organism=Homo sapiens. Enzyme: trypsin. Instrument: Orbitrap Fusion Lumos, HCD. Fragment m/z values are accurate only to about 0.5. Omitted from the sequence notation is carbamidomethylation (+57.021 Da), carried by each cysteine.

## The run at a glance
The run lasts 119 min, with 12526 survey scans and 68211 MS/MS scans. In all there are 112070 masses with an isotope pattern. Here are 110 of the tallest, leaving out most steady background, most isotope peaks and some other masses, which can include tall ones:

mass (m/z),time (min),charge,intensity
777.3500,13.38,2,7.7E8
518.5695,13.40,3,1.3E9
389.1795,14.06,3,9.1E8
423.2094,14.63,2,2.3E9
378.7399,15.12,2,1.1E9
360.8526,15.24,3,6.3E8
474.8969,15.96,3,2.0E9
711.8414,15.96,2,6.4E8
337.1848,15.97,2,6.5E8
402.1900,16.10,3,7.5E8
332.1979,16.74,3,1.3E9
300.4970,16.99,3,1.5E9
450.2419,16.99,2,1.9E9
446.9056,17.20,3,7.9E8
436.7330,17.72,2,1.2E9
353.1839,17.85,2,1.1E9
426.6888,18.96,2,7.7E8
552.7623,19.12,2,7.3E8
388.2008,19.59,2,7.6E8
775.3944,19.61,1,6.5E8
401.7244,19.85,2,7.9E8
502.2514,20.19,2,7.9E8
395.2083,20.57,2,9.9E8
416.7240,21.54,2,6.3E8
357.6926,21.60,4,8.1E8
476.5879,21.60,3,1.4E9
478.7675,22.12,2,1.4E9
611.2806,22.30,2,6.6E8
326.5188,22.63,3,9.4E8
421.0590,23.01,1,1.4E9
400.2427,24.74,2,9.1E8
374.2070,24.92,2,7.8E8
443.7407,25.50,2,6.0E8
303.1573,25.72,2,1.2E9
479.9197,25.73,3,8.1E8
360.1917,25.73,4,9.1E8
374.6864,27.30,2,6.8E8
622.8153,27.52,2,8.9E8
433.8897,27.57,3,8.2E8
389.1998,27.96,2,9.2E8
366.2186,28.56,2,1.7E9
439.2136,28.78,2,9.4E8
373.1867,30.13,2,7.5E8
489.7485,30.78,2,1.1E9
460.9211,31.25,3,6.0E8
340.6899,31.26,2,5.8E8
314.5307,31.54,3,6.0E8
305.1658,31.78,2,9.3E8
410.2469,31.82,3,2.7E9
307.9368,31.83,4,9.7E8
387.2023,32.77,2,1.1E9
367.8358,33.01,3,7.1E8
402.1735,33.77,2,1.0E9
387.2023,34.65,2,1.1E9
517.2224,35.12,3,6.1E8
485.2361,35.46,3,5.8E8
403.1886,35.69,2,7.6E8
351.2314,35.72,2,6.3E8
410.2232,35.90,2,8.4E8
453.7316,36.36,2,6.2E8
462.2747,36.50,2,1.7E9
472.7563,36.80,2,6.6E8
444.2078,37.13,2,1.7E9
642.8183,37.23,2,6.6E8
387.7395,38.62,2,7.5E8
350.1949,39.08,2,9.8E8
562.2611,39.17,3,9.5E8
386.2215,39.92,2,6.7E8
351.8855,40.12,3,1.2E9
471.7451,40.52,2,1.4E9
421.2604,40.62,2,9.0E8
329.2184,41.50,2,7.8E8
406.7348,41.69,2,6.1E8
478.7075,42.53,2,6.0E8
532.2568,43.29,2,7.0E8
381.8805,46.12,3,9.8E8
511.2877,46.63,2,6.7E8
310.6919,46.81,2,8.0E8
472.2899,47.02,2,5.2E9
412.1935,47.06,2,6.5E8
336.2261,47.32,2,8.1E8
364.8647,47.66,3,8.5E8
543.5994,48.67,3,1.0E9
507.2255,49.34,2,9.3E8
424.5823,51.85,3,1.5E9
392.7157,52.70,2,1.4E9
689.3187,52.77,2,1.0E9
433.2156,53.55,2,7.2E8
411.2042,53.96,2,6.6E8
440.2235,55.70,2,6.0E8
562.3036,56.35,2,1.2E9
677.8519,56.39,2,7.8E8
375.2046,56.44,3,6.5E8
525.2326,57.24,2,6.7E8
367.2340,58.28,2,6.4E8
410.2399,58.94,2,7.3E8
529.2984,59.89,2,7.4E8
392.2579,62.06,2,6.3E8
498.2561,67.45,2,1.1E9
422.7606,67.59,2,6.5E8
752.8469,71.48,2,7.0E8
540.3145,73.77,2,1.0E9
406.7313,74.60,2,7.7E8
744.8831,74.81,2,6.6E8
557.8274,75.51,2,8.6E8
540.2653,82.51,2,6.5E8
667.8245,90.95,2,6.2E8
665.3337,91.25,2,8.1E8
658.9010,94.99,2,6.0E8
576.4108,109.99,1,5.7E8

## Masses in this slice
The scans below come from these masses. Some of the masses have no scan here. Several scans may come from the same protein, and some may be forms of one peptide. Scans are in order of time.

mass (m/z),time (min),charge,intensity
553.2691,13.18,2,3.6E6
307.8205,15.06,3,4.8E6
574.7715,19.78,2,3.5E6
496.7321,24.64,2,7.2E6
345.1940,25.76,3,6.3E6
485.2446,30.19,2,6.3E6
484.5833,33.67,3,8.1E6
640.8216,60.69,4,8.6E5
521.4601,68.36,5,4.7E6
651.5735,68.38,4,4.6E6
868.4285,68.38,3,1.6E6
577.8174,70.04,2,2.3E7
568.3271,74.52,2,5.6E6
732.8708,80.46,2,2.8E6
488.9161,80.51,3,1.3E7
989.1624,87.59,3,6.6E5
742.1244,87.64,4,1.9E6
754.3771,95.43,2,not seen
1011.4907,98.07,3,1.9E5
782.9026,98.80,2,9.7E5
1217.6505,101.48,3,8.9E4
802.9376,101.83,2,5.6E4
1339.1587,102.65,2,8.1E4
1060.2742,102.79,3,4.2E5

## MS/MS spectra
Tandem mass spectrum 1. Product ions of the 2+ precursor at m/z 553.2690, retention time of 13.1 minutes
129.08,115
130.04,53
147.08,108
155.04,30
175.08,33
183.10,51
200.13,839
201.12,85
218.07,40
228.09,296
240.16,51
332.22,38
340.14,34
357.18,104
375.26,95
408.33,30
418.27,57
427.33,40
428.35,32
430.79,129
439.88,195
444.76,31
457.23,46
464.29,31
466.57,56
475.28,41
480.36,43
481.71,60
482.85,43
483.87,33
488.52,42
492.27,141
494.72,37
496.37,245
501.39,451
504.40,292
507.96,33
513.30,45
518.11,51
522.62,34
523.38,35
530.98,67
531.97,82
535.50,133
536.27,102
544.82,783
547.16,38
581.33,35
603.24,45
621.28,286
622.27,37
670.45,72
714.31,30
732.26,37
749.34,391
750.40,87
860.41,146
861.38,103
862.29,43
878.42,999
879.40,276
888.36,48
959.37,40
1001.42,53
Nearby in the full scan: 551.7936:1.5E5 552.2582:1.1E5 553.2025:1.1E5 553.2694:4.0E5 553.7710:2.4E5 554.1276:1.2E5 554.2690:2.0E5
Shortlist:
1) NIEKECNAK 99%
Marked peaks: 129.08 y(1)-H2O | 147.08 y(1) | 200.13 a(2) | 218.07 y(2) | 228.09 b(2) | 332.22 y(3) | 340.14 b(3)-NH3 | 357.18 b(3) | 375.26 y(6)++ | 430.79 y(7)-H2O++ | 439.88 y(7)++ | 475.28 y(4)-NH3 | 492.27 y(4) | 496.37 y(8)++ | 603.24 y(5)-H2O | 621.28 y(5) | 622.27 y(5) iso1 | 732.26 y(6)-NH3 | 749.34 y(6) | 750.40 y(6) iso1 | 860.41 y(7)-H2O or a(7) | 878.42 y(7) | 879.40 y(7) iso1 | 888.36 b(7) | 959.37 b(8)

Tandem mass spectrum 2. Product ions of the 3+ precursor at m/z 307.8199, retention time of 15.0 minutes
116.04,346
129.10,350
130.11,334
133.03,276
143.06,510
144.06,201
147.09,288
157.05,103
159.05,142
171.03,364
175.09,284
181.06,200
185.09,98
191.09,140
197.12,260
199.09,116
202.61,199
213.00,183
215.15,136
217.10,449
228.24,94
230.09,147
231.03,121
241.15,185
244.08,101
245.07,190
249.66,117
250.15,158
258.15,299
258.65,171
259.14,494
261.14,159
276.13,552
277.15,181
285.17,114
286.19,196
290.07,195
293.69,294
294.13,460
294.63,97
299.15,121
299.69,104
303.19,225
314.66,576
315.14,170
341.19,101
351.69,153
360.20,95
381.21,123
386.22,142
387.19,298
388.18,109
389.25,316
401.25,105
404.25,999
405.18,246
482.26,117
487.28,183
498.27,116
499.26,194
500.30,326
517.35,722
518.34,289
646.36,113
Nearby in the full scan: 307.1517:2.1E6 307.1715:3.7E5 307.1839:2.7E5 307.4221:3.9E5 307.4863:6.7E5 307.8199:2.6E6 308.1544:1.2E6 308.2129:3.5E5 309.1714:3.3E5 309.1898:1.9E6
Shortlist:
1) CDELTRK 99%
Marked peaks: 129.10 y(1)-H2O | 133.03 a(1) | 147.09 y(1) | 259.14 y(4)++ | 276.13 b(2) | 285.17 y(2)-H2O | 286.19 y(2)-NH3 | 303.19 y(2) | 381.21 y(6)++ | 386.22 y(3)-H2O | 404.25 y(3) | 517.35 y(4) | 518.34 y(4) iso1 | 646.36 y(5)

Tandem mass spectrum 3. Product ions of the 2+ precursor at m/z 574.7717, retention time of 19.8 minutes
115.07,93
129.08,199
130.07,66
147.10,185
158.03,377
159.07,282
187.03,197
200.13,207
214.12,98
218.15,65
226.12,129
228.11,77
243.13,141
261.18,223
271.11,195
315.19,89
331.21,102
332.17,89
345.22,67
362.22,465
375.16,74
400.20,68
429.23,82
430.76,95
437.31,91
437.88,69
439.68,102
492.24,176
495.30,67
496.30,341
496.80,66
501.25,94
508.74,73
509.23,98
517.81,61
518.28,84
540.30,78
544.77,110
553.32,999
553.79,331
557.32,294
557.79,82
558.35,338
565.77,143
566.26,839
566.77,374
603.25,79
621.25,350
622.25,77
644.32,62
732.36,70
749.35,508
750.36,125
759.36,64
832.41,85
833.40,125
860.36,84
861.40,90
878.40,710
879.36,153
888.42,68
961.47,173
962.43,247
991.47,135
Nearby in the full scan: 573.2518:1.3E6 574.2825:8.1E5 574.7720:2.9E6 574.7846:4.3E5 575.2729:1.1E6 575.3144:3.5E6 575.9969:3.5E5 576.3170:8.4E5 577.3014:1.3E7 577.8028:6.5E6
Relative to scan 1, the neutral mass is about 43.01 Da heavier. Shared peaks include scan 1's y(3), y(4), y(5), y(6), y(6)++, y(7), y(7)++ and y(8)++. Moved by the same mass: scan 1's b(2) to 271.11, b(3) to 400.20.
Shortlist:
1) [+43.0058]-NIEKECNAK 90%
Marked peaks: 129.08 y(1)-H2O | 147.10 y(1) | 158.03 b(1) | 200.13 y(2)-H2O | 218.15 y(2) | 243.13 a(2) | 271.11 b(2) | 315.19 y(3)-NH3 | 332.17 y(3) | 375.16 y(6)++ | 400.20 b(3) | 439.68 y(7)++ | 492.24 y(4) | 496.30 y(8)++ | 565.77 parent-H2O++ | 603.25 y(5)-H2O | 621.25 y(5) | 622.25 y(5) iso1 | 732.36 y(6)-NH3 | 749.35 y(6) | 750.36 y(6) iso1 | 860.36 y(7)-H2O | 861.40 y(7)-NH3 | 878.40 y(7) | 879.36 y(7) iso1 | 991.47 y(8)

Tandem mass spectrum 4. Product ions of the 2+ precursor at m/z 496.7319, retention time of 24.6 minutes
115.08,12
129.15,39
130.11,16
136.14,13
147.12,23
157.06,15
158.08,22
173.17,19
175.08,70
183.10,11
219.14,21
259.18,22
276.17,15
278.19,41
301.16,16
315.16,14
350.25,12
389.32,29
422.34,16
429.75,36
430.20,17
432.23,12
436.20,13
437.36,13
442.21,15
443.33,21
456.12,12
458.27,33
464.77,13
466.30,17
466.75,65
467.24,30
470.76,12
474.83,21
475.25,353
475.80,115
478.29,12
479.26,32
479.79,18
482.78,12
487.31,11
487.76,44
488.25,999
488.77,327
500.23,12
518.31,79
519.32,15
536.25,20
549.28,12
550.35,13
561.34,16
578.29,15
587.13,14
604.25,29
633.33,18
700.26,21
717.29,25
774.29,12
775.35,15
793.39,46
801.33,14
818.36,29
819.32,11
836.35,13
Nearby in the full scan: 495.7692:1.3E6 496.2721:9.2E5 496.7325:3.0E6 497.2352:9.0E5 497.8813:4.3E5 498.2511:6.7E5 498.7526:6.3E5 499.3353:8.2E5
Shortlist:
1) [+43.0058]-RCDELTR 85%
Marked peaks: 158.08 y(1)-NH3 | 175.08 y(1) | 259.18 y(2)-NH3 | 389.32 y(3) | 458.27 b(3)-NH3 | 475.25 b(3) | 487.76 parent-H2O++ | 518.31 y(4) | 519.32 y(4) iso1 | 604.25 b(4) | 700.26 b(5)-NH3 | 717.29 b(5) | 793.39 y(6) | 818.36 b(6) | 819.32 b(6) iso1

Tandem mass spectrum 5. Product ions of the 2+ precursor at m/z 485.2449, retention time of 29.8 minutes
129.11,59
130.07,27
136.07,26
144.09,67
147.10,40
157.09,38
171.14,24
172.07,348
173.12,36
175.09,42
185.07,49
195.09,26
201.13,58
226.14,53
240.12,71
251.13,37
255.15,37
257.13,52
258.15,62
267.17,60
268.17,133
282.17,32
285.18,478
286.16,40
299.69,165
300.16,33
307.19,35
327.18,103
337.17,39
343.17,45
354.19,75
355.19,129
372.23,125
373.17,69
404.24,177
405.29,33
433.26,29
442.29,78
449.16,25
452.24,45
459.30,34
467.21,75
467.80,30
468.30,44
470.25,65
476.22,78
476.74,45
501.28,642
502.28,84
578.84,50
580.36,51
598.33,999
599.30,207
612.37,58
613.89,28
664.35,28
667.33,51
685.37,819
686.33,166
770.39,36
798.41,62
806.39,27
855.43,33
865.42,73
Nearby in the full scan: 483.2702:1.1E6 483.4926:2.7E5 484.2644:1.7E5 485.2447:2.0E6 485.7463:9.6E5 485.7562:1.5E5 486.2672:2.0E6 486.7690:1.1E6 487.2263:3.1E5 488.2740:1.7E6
Shortlist:
1) NGLSPPPCK 99%
Marked peaks: 129.11 y(1)-H2O | 144.09 a(2) | 147.10 y(1) | 172.07 b(2) | 257.13 a(3) | 267.17 b(3)-H2O | 268.17 b(3)-NH3 | 285.18 b(3) | 299.69 y(5)++ | 307.19 y(2) | 354.19 b(4)-H2O | 355.19 b(4)-NH3 | 372.23 b(4) | 404.24 y(3) | 405.29 y(3) iso1 | 452.24 b(5)-NH3 | 501.28 y(4) | 502.28 y(4) iso1 | 580.36 y(5)-H2O | 598.33 y(5) | 599.30 y(5) iso1 | 667.33 y(6)-H2O | 685.37 y(6) | 686.33 y(6) iso1 | 798.41 y(7) | 806.39 b(8)-NH3 | 855.43 y(8)

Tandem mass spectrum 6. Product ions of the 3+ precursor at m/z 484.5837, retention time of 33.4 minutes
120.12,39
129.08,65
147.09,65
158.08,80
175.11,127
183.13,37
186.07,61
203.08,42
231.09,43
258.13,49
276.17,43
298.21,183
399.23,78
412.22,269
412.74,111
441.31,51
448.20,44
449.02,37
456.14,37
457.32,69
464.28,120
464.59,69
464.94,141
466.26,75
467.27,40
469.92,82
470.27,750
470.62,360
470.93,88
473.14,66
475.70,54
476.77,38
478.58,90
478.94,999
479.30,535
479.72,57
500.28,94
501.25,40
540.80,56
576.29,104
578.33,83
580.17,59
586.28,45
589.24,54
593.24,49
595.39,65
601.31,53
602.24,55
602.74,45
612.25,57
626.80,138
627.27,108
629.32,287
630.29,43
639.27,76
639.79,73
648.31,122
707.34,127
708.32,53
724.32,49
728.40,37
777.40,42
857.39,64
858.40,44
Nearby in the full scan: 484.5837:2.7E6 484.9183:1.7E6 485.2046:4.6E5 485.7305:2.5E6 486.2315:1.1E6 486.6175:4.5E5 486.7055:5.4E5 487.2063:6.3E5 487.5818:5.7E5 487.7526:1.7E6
Shortlist:
1) [+43.0058]-RTAQEVETYRR 65%
Marked peaks: 175.11 y(1) | 298.21 y(4)++ | 412.22 y(6)++ | 470.62 b(8)-H2O++ | 478.94 parent-H2O+++ | 500.28 b(4) | 501.25 b(4) iso1 | 540.80 y(8)++ | 576.29 y(9)++ | 578.33 y(4)-NH3 | 595.39 y(4) | 626.80 y(10)++ | 629.32 b(5) | 630.29 b(5) iso1 | 707.34 y(5)-NH3 | 708.32 y(5)-NH3 iso1 | 724.32 y(5) | 728.40 b(6) | 857.39 b(7) | 858.40 b(7) iso1

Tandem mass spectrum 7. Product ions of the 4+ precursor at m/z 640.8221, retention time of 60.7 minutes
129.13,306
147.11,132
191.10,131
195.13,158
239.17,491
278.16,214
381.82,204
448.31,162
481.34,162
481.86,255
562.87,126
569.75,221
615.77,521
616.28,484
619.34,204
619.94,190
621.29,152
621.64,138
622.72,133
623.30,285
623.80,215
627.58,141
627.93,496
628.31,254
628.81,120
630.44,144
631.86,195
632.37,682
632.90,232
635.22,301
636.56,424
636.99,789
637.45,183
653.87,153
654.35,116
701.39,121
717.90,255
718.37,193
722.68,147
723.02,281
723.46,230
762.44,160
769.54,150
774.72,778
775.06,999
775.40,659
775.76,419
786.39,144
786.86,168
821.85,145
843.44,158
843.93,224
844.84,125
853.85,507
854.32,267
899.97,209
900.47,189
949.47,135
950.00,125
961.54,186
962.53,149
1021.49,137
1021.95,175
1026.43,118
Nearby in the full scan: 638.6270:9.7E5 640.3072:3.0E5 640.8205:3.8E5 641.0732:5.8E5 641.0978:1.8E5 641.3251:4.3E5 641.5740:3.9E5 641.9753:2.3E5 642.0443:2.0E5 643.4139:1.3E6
Shortlist:
1) THGVHMVLNHQGRPSGDAFIQMK 99%
Marked peaks: 129.13 y(1)-H2O | 147.11 y(1) | 239.17 b(2) | 278.16 y(2) | 381.82 b(7)++ | 562.87 y(15)+++ | 627.93 b(11)++ | 632.37 b(18)+++ | 636.56 parent-H2O++++ | 653.87 y(12)++ | 717.90 y(13)++ | 723.02 y(19)+++ | 762.44 b(7) | 775.06 y(21)+++ | 786.86 y(14)++ | 843.44 y(15)++ | 899.97 y(16)++ | 949.47 y(17)++ | 1021.95 b(19)++

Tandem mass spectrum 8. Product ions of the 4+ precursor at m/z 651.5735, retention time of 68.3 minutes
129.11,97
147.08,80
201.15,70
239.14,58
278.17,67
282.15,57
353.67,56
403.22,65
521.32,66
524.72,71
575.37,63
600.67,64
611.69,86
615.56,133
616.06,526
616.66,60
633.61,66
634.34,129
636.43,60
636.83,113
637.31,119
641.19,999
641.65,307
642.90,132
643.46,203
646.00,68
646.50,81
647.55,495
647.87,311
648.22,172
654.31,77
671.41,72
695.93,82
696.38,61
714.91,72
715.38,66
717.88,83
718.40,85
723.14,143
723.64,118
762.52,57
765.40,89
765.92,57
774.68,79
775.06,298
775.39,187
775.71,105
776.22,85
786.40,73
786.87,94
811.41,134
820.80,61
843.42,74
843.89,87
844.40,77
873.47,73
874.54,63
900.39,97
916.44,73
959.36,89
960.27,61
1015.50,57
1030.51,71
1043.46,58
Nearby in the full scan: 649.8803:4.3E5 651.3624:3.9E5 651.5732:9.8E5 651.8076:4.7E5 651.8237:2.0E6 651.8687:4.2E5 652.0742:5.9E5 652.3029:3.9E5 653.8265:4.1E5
Shortlist:
1) [+43.0058]-THGVHMVLNHQGRPSGDAFIQMK 45%
Marked peaks: 129.11 y(1)-H2O | 147.08 y(1) | 278.17 y(2) | 282.15 b(2) | 353.67 b(6)++ | 403.22 b(7)++ | 575.37 b(5) | 648.22 y(5)-H2O | 695.93 b(19)+++ | 717.88 y(13)++ | 775.06 y(21)+++ | 786.87 y(14)++ | 843.89 y(15)++ | 900.39 b(8)-H2O or y(16)++

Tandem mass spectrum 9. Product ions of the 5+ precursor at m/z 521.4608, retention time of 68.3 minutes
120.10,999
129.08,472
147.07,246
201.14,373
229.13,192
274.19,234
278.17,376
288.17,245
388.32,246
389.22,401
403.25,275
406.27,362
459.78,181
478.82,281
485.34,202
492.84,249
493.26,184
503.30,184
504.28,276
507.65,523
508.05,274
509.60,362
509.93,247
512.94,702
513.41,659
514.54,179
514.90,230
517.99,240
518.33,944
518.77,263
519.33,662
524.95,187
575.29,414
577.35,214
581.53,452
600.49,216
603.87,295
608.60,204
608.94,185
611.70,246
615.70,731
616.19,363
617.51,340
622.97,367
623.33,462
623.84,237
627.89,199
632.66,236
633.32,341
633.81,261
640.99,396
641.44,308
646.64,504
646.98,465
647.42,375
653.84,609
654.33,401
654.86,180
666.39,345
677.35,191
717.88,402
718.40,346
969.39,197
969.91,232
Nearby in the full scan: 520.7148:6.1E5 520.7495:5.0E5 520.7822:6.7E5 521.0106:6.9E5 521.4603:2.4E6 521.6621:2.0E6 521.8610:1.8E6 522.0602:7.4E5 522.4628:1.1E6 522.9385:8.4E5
Against scan 7, this peptide measures about 43.01 Da heavier. Shared peaks include scan 7's y(1), y(2), y(12)++ and y(13)++. Shifted by that mass, divided by the ion's charge: scan 7's b(7)++ to 403.25, b(18)+++ to 646.98.
Shortlist:
1) [+43.0058]-THGVHMVLNHQGRPSGDAFIQMK 85%
Marked peaks: 120.10 immonium F | 129.08 y(1)-H2O | 147.07 y(1) | 278.17 y(2) | 288.17 b(5)++ | 388.32 y(3)-H2O | 403.25 b(7)++ | 406.27 y(3) | 459.78 b(8)++ | 517.99 parent-H2O^5 | 524.95 y(14)+++ | 575.29 b(5) | 600.49 y(16)+++ | 623.33 b(17)+++ | 646.98 b(18)+++ | 653.84 y(12)++ | 666.39 y(5) | 717.88 y(13)++ | 969.91 b(18)++

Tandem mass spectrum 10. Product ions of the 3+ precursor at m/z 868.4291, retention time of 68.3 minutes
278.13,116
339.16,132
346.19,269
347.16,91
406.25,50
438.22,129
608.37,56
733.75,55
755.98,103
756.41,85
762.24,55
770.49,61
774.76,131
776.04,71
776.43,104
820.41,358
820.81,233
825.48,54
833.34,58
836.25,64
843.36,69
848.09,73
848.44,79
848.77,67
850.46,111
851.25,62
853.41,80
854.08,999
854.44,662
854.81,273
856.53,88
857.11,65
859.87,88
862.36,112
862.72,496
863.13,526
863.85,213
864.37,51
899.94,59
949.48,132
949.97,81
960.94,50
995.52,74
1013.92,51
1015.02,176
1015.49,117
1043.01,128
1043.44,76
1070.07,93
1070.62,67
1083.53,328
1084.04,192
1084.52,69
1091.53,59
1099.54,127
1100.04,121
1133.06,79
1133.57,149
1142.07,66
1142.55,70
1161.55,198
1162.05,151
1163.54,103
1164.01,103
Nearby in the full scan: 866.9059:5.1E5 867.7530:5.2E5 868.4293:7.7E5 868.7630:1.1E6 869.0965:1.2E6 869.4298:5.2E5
Compared with scan 7, this peptide measures about 43.01 Da heavier. The peaks in common include that scan's y(2), y(15)++, y(16)++, y(17)++ and y(21)+++. Shifted by that mass, divided by the ion's charge: that scan's b(19)++ to 1043.01.
Shortlist:
1) [+43.0058]-THGVHMVLNHQGRPSGDAFIQMK 80%
Marked peaks: 278.13 y(2) | 339.16 b(3) | 406.25 y(3) | 438.22 b(4) | 755.98 b(13)++ or y(20)+++ | 774.76 y(21)+++ | 776.43 b(21)+++ | 820.81 y(22)+++ | 843.36 y(15)++ | 848.09 b(15)++ | 862.72 parent-H2O+++ | 899.94 y(16)++ | 949.48 y(17)++ | 1015.02 y(18)++ | 1043.01 b(19)++ | 1083.53 y(19)++ | 1099.54 b(20)++ | 1133.06 y(20)++ | 1161.55 y(21)++ | 1164.01 b(21)++

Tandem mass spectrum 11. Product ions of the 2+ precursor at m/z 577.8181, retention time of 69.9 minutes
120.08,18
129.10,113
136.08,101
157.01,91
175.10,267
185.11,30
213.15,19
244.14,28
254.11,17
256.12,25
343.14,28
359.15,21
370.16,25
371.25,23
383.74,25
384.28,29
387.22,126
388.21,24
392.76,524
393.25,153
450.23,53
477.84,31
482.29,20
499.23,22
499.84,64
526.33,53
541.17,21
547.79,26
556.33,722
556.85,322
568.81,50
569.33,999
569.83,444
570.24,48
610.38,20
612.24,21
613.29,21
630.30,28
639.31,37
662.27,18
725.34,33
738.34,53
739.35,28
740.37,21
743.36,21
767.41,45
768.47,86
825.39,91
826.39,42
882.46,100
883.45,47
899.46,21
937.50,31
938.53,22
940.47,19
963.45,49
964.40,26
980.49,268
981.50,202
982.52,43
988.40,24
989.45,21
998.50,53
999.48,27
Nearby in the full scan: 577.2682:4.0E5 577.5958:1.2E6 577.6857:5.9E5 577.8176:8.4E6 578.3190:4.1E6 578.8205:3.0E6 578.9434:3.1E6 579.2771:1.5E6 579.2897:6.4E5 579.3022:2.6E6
Shortlist:
1) [+43.0058]-IVDQIRPDR 90%
Marked peaks: 129.10 a(1) | 157.01 b(1) | 175.10 y(1) | 256.12 b(2) | 343.14 a(3) | 370.16 y(3)-NH3 | 387.22 y(3) | 388.21 y(3) iso1 | 392.76 y(6)++ | 450.23 y(7)++ | 482.29 b(4)-NH3 | 499.23 b(4) | 499.84 y(8)++ | 526.33 y(4)-NH3 | 568.81 parent-H2O++ | 612.24 b(5) | 639.31 y(5)-NH3 | 767.41 y(6)-NH3 | 768.47 b(6) | 882.46 y(7)-NH3 | 883.45 y(7)-NH3 iso1 | 899.46 y(7) | 963.45 b(8)-NH3 | 964.40 b(8)-NH3 iso1 | 980.49 b(8) | 998.50 y(8) | 999.48 y(8) iso1

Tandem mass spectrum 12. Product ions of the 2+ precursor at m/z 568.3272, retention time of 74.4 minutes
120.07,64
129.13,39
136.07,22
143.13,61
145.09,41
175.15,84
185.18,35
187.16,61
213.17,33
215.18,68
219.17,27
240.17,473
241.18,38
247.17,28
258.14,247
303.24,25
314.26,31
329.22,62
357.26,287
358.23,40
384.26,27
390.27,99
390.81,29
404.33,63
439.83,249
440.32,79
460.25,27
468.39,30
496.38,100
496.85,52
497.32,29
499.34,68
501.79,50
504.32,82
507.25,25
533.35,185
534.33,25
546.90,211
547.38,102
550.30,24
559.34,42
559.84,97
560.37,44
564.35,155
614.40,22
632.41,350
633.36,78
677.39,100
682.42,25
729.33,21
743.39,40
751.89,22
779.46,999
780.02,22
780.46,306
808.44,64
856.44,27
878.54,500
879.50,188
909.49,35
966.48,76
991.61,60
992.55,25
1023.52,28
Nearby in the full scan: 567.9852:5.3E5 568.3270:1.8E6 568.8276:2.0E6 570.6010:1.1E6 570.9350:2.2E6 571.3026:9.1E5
Shortlist:
1) [+43.0058]-TIVFVETKR 90%
Marked peaks: 120.07 immonium F | 145.09 b(1) | 175.15 y(1) | 240.17 b(2)-H2O | 258.14 b(2) | 303.24 y(2) | 329.22 a(3) | 357.26 b(3) | 358.23 b(3) iso1 | 390.27 y(6)++ | 404.33 y(3) | 439.83 y(7)++ | 496.38 y(8)++ | 504.32 b(4) | 533.35 y(4) | 534.33 y(4) iso1 | 559.34 parent-H2O++ | 614.40 y(5)-H2O | 632.41 y(5) | 633.36 y(5) iso1 | 779.46 y(6) | 878.54 y(7) | 879.50 y(7) iso1 | 991.61 y(8) | 992.55 y(8) iso1

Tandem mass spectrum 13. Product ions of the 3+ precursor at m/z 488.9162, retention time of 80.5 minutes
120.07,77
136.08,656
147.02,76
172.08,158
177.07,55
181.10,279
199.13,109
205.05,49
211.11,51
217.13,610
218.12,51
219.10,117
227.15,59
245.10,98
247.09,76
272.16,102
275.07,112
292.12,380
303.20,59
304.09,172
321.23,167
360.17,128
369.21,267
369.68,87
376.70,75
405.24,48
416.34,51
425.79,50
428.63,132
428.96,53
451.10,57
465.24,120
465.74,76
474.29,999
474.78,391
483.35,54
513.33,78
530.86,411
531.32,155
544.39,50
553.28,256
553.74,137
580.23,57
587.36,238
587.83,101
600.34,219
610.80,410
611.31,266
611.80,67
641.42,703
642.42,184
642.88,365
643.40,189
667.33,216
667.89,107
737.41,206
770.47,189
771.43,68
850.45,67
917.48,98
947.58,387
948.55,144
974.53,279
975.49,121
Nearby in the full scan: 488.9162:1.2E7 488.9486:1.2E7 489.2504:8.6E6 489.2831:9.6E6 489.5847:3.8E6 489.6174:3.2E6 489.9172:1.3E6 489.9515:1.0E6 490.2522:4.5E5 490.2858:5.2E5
Shortlist:
1) MLDMGFEPQIRK 99%
Marked peaks: 120.07 immonium F | 147.02 y(1) | 217.13 a(2) | 227.15 b(2)-H2O | 245.10 b(2) | 303.20 y(2) | 321.23 y(5)++ | 360.17 b(3) | 376.70 y(6)-H2O++ | 416.34 y(3) | 544.39 y(4) | 553.28 y(9)++ | 610.80 y(10)++ | 641.42 y(5) | 642.42 y(5) iso1 | 667.33 y(11)++ | 770.47 y(6) | 771.43 y(6) iso1 | 917.48 y(7) | 974.53 y(8) | 975.49 y(8) iso1

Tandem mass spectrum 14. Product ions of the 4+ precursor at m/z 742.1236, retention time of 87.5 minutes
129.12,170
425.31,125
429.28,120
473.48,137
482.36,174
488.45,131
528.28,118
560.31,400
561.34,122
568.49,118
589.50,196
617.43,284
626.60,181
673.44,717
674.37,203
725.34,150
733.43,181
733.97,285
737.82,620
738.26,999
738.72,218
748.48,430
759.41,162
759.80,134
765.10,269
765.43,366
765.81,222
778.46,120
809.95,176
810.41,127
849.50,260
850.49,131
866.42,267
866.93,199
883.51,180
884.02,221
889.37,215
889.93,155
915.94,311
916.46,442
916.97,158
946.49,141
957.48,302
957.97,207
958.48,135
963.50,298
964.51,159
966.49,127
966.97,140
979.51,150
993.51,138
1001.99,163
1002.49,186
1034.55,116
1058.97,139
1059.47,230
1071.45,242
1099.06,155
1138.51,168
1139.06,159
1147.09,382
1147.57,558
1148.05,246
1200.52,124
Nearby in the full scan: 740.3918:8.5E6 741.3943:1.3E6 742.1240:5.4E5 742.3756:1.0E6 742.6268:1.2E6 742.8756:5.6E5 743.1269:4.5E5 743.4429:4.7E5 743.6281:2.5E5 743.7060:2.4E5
Shortlist:
1) KDGQMLPGEDEPLHALVTANTMENVKK 99%
Marked peaks: 129.12 y(1)-H2O | 425.31 y(7)++ | 429.28 b(4) | 482.36 y(8)++ | 488.45 y(4) | 560.31 b(5) | 561.34 b(5) iso1 | 568.49 y(10)++ | 617.43 y(5) | 673.44 b(6) | 674.37 b(6) iso1 | 737.82 parent-H2O++++ | 748.48 y(6) | 765.43 y(21)+++ or b(14)-H2O++ | 778.46 y(14)++ | 809.95 b(15)++ | 849.50 y(7) | 850.49 y(7) iso1 | 866.42 b(16)++ | 883.51 y(16)++ | 915.94 b(17)++ | 946.49 y(8)-NH3 or y(26)+++ | 957.48 b(18)-H2O++ | 963.50 y(8) | 964.51 y(8) iso1 | 966.49 b(18)++ | 1001.99 b(19)++ | 1034.55 y(9) | 1058.97 b(20)++ | 1071.45 b(10) | 1147.57 y(21)++ | 1200.52 b(11)

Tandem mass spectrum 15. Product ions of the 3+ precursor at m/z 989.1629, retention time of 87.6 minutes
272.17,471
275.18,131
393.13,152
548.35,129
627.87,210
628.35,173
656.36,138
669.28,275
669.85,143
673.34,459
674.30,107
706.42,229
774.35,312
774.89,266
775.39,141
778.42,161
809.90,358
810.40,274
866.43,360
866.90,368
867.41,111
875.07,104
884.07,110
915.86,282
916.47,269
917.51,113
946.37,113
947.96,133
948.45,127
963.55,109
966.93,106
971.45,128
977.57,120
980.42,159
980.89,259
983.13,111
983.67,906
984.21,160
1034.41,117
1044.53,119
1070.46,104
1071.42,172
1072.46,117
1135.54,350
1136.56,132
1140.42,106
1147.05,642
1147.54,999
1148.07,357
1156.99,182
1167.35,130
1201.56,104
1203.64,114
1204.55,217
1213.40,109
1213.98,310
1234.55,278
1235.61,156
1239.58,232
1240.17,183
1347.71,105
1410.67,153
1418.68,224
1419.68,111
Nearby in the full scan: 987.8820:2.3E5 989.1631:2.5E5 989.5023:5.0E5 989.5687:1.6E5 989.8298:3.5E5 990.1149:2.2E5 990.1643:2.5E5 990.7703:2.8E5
The same neutral mass as scan 14, in a different charge state and at about the same time. Recurring here: that scan's b(15)++, b(16)++, b(17)++, b(18)++, y(8), y(9), y(14)++ and y(21)++.
Shortlist:
1) KDGQMLPGEDEPLHALVTANTMENVKK 99%
Marked peaks: 275.18 y(2) | 673.34 b(6) | 674.30 b(6) iso1 | 774.35 b(14)++ | 778.42 y(14)++ | 809.90 b(15)++ | 866.90 b(16)++ | 915.86 b(17)++ | 946.37 y(8)-NH3 or y(26)+++ | 947.96 y(17)++ | 963.55 y(8) | 966.93 b(18)++ | 983.13 parent-H2O+++ | 1034.41 y(9) | 1070.46 y(19)++ | 1071.42 b(10) | 1072.46 b(10) iso1 | 1135.54 y(10) | 1136.56 y(10) iso1 | 1147.54 y(21)++ | 1203.64 y(22)++ | 1234.55 y(11) | 1235.61 y(11) iso1 | 1239.58 b(23)++ | 1347.71 y(12) | 1418.68 y(13) | 1419.68 y(13) iso1

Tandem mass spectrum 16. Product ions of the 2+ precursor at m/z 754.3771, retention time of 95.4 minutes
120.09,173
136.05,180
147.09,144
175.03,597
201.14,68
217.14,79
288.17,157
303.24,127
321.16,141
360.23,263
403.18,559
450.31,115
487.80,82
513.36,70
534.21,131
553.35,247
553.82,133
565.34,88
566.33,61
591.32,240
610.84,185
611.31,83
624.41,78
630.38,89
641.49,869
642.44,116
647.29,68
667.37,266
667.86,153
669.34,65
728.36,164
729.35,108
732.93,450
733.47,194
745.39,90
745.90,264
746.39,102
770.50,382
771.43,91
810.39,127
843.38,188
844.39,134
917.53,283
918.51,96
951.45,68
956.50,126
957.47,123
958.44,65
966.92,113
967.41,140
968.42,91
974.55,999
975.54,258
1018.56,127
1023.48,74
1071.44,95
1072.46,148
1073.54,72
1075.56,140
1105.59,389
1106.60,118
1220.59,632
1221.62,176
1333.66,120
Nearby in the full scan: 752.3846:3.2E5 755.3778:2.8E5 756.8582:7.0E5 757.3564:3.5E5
Against scan 13, the neutral mass is about 43.01 Da heavier. Recurring here: that scan's y(2), y(5), y(6), y(7), y(8), y(9)++, y(10)++ and y(11)++. Shifted by that mass: scan 13's b(2) to 288.17, b(3) to 403.18.
Shortlist:
1) [+43.0058]-MLDMGFEPQIRK 90%
Marked peaks: 120.09 immonium F | 147.09 y(1) or a(1) | 175.03 b(1) | 288.17 b(2) | 303.24 y(2) | 403.18 b(3) | 487.80 y(8)++ | 534.21 b(4) | 553.35 y(9)++ | 591.32 b(5) | 610.84 y(10)++ | 624.41 y(5)-NH3 | 641.49 y(5) | 642.44 y(5) iso1 | 667.37 y(11)++ | 745.39 parent-H2O++ | 770.50 y(6) | 771.43 y(6) iso1 | 917.53 y(7) | 918.51 y(7) iso1 | 956.50 y(8)-H2O | 974.55 y(8) | 975.54 y(8) iso1 | 1105.59 y(9) | 1106.60 y(9) iso1 | 1220.59 y(10) | 1221.62 y(10) iso1 | 1333.66 y(11)

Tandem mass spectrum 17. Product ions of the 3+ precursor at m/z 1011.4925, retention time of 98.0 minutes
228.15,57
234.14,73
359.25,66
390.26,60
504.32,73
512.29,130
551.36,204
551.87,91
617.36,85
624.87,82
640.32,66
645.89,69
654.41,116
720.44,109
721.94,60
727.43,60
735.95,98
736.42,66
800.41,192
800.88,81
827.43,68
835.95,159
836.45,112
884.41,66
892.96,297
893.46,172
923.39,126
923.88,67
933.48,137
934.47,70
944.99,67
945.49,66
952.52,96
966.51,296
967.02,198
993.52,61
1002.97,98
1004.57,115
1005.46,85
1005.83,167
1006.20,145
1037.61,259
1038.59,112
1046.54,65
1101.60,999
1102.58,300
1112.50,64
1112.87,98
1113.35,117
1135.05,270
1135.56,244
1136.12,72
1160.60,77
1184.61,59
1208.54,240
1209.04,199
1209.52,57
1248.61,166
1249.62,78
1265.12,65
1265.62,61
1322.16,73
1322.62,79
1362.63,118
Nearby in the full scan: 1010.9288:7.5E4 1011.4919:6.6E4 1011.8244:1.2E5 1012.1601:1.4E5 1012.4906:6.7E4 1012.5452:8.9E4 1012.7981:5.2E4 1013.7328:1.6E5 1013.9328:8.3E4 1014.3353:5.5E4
Shortlist:
1) [+43.0058]-GHNCPKPVLNFYEANFPANVM[+15.9949]DVIAR 70%
Marked peaks: 228.15 y(2)-H2O | 359.25 y(3) | 512.29 b(4) | 551.36 y(10)++ | 624.87 y(11)++ | 654.41 b(11)++ | 720.44 y(6) | 735.95 b(12)++ | 800.41 b(13)++ | 835.95 b(14)++ | 892.96 b(15)++ | 933.48 y(8) or b(8) | 966.51 b(16)++ | 1004.57 y(9) | 1005.46 y(9) iso1 | 1005.83 parent-H2O+++ | 1046.54 b(9) | 1101.60 y(10) | 1102.58 y(10) iso1 | 1160.60 b(10) | 1248.61 y(11) | 1249.62 y(11) iso1 | 1362.63 y(12)

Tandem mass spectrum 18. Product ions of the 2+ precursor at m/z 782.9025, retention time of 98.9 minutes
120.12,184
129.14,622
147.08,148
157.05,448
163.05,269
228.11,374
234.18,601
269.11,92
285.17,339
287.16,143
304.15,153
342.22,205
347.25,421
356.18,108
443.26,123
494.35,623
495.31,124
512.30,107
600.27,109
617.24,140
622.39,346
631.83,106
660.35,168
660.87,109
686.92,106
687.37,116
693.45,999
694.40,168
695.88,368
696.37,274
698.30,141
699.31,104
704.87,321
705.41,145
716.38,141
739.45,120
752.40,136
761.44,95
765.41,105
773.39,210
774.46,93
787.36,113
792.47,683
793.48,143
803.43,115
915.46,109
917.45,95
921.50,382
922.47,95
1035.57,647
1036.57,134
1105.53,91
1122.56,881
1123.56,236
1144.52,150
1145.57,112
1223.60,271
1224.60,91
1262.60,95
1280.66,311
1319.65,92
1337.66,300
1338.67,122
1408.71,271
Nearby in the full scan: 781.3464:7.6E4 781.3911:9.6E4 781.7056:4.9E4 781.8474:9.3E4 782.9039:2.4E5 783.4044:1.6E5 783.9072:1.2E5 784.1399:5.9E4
Shortlist:
1) [+43.0058]-IAGGTSNEVAQFLSK 85%
Marked peaks: 120.12 immonium F | 129.14 a(1) | 147.08 y(1) | 157.05 b(1) | 228.11 b(2) | 234.18 y(2) | 285.17 b(3) | 342.22 b(4) | 347.25 y(3) | 443.26 b(5) | 494.35 y(4) | 495.31 y(4) iso1 | 512.30 b(6)-H2O | 622.39 y(5) | 693.45 y(6) | 694.40 y(6) iso1 | 704.87 y(14)++ | 773.39 b(8) | 774.46 b(8) iso1 | 792.47 y(7) | 793.48 y(7) iso1 | 915.46 a(10) | 921.50 y(8) | 922.47 y(8) iso1 | 1035.57 y(9) | 1036.57 y(9) iso1 | 1105.53 y(10)-NH3 | 1122.56 y(10) | 1123.56 y(10) iso1 | 1223.60 y(11) | 1224.60 y(11) iso1 | 1262.60 y(12)-H2O | 1280.66 y(12) | 1319.65 y(13)-H2O | 1337.66 y(13) | 1338.67 y(13) iso1 | 1408.71 y(14)

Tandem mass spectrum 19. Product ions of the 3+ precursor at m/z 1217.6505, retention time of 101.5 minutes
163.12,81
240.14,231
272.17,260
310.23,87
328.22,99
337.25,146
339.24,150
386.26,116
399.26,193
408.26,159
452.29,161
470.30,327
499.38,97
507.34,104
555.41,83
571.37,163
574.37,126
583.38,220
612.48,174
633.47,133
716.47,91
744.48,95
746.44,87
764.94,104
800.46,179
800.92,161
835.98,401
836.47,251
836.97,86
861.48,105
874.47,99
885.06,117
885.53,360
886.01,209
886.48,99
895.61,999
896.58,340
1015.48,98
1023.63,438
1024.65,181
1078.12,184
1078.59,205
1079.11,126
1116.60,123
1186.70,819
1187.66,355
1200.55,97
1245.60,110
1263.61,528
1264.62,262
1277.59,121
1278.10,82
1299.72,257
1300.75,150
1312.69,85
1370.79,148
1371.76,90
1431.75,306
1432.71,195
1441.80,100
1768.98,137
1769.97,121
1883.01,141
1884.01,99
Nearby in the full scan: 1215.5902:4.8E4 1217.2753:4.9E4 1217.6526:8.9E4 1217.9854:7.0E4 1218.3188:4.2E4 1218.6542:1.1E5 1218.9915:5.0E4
Shortlist:
1) LPCLSPPSYTFPAPAAVIPTEAAIYQPSVILNPR 98%
Marked peaks: 272.17 y(2) | 386.26 y(3) | 499.38 y(4) | 571.37 b(5) | 612.48 y(5) | 716.47 b(13)++ | 764.94 b(14)++ | 800.46 b(15)++ | 835.98 b(16)++ | 885.06 y(16)++ | 885.53 b(17)++ | 895.61 y(8) | 896.58 y(8) iso1 | 1015.48 b(9) | 1023.63 y(9) | 1024.65 y(9) iso1 | 1116.60 b(10) | 1186.70 y(10) | 1187.66 y(10) iso1 | 1245.60 b(11)-H2O | 1263.61 b(11) | 1264.62 b(11) iso1 | 1299.72 y(11) | 1300.75 y(11) iso1 | 1370.79 y(12) | 1371.76 y(12) iso1 | 1431.75 b(13) | 1432.71 b(13) iso1 | 1441.80 y(13) | 1768.98 y(16) | 1883.01 b(18) | 1884.01 b(18) iso1

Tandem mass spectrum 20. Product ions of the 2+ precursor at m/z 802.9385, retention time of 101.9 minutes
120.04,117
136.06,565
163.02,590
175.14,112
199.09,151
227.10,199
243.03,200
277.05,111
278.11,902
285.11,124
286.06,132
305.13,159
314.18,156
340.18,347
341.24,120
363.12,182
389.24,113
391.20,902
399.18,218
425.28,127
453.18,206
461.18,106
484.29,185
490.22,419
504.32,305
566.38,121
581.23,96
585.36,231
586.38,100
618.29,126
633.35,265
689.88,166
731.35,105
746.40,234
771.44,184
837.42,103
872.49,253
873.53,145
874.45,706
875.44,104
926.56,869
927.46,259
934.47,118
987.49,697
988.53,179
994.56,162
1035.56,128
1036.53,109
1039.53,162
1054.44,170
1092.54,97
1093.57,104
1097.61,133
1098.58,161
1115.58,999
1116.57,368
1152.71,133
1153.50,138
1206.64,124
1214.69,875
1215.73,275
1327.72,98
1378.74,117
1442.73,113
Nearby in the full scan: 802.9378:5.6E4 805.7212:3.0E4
Shortlist:
1) [+43.0058]-AYIVQLQIEDLTR 90%
Marked peaks: 136.06 immonium Y | 175.14 y(1) | 278.11 b(2) | 363.12 a(3) | 389.24 y(3) | 391.20 b(3) | 490.22 b(4) | 504.32 y(4) | 618.29 b(5) | 633.35 y(5) | 731.35 b(6) | 746.40 y(6) | 874.45 y(7) | 875.44 y(7) iso1 | 987.49 y(8) | 988.53 y(8) iso1 | 1097.61 y(9)-H2O | 1098.58 y(9)-NH3 | 1115.58 y(9) | 1116.57 y(9) iso1 | 1214.69 y(10) | 1215.73 y(10) iso1 | 1327.72 y(11)

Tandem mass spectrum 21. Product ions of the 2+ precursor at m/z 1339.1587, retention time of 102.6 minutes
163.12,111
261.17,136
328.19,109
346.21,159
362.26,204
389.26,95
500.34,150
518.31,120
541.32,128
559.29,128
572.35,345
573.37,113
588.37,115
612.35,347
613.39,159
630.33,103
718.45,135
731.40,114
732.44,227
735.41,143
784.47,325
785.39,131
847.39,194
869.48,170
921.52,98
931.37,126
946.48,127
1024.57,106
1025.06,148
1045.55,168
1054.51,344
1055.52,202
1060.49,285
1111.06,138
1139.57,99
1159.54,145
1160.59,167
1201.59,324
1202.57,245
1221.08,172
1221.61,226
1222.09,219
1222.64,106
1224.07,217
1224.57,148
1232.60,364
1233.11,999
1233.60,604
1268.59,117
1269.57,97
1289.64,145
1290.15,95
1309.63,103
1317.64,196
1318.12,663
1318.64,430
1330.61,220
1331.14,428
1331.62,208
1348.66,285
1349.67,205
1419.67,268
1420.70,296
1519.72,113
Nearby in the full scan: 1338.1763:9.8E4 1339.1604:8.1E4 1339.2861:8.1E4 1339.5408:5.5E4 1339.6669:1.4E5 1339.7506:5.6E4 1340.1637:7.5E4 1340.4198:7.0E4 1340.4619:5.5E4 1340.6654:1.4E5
Shortlist:
1) [+43.0058]-GLPFTATAEEVVAFFGQHCPITGGK 85%
Marked peaks: 261.17 y(3) | 362.26 y(4) | 541.32 b(5)-H2O | 559.29 b(5) | 572.35 y(6) | 573.37 y(6) iso1 | 612.35 b(6)-H2O | 613.39 b(6)-H2O iso1 | 630.33 b(6) | 731.40 b(7) | 732.44 y(7) | 784.47 b(8)-H2O | 785.39 b(8)-H2O iso1 | 869.48 y(8) | 931.37 b(9) | 1024.57 y(19)++ | 1054.51 y(10) | 1055.52 y(10) iso1 | 1060.49 b(10) | 1159.54 b(11) | 1201.59 y(11) | 1202.57 y(11) iso1 | 1232.60 y(23)++ | 1331.14 parent-NH3++ | 1348.66 y(12) | 1349.67 y(12) iso1 | 1419.67 y(13) | 1420.70 y(13) iso1

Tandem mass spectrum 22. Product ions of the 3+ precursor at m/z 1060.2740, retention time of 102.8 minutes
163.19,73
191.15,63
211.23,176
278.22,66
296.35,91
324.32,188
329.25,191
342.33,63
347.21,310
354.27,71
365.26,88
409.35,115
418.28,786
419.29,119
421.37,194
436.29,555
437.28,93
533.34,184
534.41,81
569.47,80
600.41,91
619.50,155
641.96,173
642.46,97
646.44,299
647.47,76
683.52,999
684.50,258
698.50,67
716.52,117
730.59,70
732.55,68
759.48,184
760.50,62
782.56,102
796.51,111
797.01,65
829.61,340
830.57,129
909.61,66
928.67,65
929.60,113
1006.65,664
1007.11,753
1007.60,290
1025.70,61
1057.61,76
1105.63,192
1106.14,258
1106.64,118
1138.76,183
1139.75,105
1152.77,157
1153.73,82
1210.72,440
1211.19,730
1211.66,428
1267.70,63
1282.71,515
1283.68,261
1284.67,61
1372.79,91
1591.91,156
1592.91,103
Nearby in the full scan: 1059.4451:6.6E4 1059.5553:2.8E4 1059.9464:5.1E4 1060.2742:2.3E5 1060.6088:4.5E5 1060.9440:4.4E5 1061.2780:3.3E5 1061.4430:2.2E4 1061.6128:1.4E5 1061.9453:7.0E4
Shortlist:
1) [+43.0058]-FSSAPLIPLPTPPIIPVLPQQFVPPTNVR 90%
Marked peaks: 163.19 a(1) | 191.15 b(1) | 278.22 b(2) | 342.33 y(6)++ | 347.21 b(3)-H2O | 365.26 b(3) | 418.28 b(4)-H2O | 419.29 b(4)-H2O iso1 | 436.29 b(4) | 437.28 b(4) iso1 | 533.34 b(5) | 534.41 b(5) iso1 | 569.47 y(5)-NH3 | 641.96 y(11)++ | 646.44 b(6) | 647.47 b(6) iso1 | 683.52 y(6) | 684.50 y(6) iso1 | 698.50 y(12)++ | 759.48 b(7) | 760.50 b(7) iso1 | 782.56 y(7) | 796.51 y(14)++ | 909.61 y(16)++ | 929.60 y(8) | 1006.65 y(18)++ | 1057.61 y(9) | 1106.14 y(20)++ | 1211.19 y(22)++ | 1267.70 y(23)++ | 1282.71 y(11) | 1283.68 y(11) iso1 | 1372.79 y(25)++ | 1591.91 y(14) | 1592.91 y(14) iso1

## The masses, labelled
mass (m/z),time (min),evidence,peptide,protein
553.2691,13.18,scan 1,NIEKECNAK,SF1
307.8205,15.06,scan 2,CDELTRK,DDX5
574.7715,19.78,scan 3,[+43.0058]-NIEKECNAK,SF1
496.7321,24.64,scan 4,[+43.0058]-RCDELTR,DDX5
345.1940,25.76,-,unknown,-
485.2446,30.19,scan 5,NGLSPPPCK,ESRP1
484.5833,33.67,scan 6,[+43.0058]-RTAQEVETYRR (uncertain),"DDX5, if the peptide is right"
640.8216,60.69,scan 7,THGVHMVLNHQGRPSGDAFIQMK,ESRP1
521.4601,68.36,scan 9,[+43.0058]-THGVHMVLNHQGRPSGDAFIQMK,ESRP1
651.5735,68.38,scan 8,[+43.0058]-THGVHMVLNHQGRPSGDAFIQMK (only a guess),"ESRP1, if the peptide is right"
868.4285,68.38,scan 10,[+43.0058]-THGVHMVLNHQGRPSGDAFIQMK (uncertain),"ESRP1, if the peptide is right"
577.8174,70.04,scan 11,[+43.0058]-IVDQIRPDR,DDX5 (or a close relative)
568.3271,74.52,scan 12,[+43.0058]-TIVFVETKR,DDX5
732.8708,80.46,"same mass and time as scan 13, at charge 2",MLDMGFEPQIRK,DDX5 (or a close relative)
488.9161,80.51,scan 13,MLDMGFEPQIRK,DDX5 (or a close relative)
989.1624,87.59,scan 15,KDGQMLPGEDEPLHALVTANTMENVKK,SF1
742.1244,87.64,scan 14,KDGQMLPGEDEPLHALVTANTMENVKK,SF1
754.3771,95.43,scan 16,[+43.0058]-MLDMGFEPQIRK,DDX5 (or a close relative)
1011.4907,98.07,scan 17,[+43.0058]-GHNCPKPVLNFYEANFPANVM[+15.9949]DVIAR (uncertain),"DDX5, if the peptide is right"
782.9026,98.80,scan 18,[+43.0058]-IAGGTSNEVAQFLSK,ESRP1
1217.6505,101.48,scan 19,LPCLSPPSYTFPAPAAVIPTEAAIYQPSVILNPR,ESRP1
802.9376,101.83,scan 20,[+43.0058]-AYIVQLQIEDLTR,SF1
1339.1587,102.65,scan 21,[+43.0058]-GLPFTATAEEVVAFFGQHCPITGGK,ESRP1
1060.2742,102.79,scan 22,[+43.0058]-FSSAPLIPLPTPPIIPVLPQQFVPPTNVR,ESRP1

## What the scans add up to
- Scans 1, 3, 14, 15 and 20: 3 peptides of Splicing factor 1 (SF1, Q15637). These scans cover residues 51-63, 166-174 and 191-217 of its 639 residues.
- Scans 2, 4, 11, 12, 13 and 16: 5 peptides of Probable ATP-dependent RNA helicase DDX5 (DDX5, P17844). These scans cover residues 253-273 and 344-360 of its 614 residues. 2 of the peptides could also come from a close relative. Scans 6 and 17 may belong here too.
- Scans 5, 7, 9, 18, 19, 21 and 22: 6 peptides of Epithelial splicing regulatory protein 1 (ESRP1, Q6NXG1). These scans cover residues 308-322, 332-356, 416-444, 474-496 and 540-582 of its 681 residues. Scans 8 and 10 may belong here too.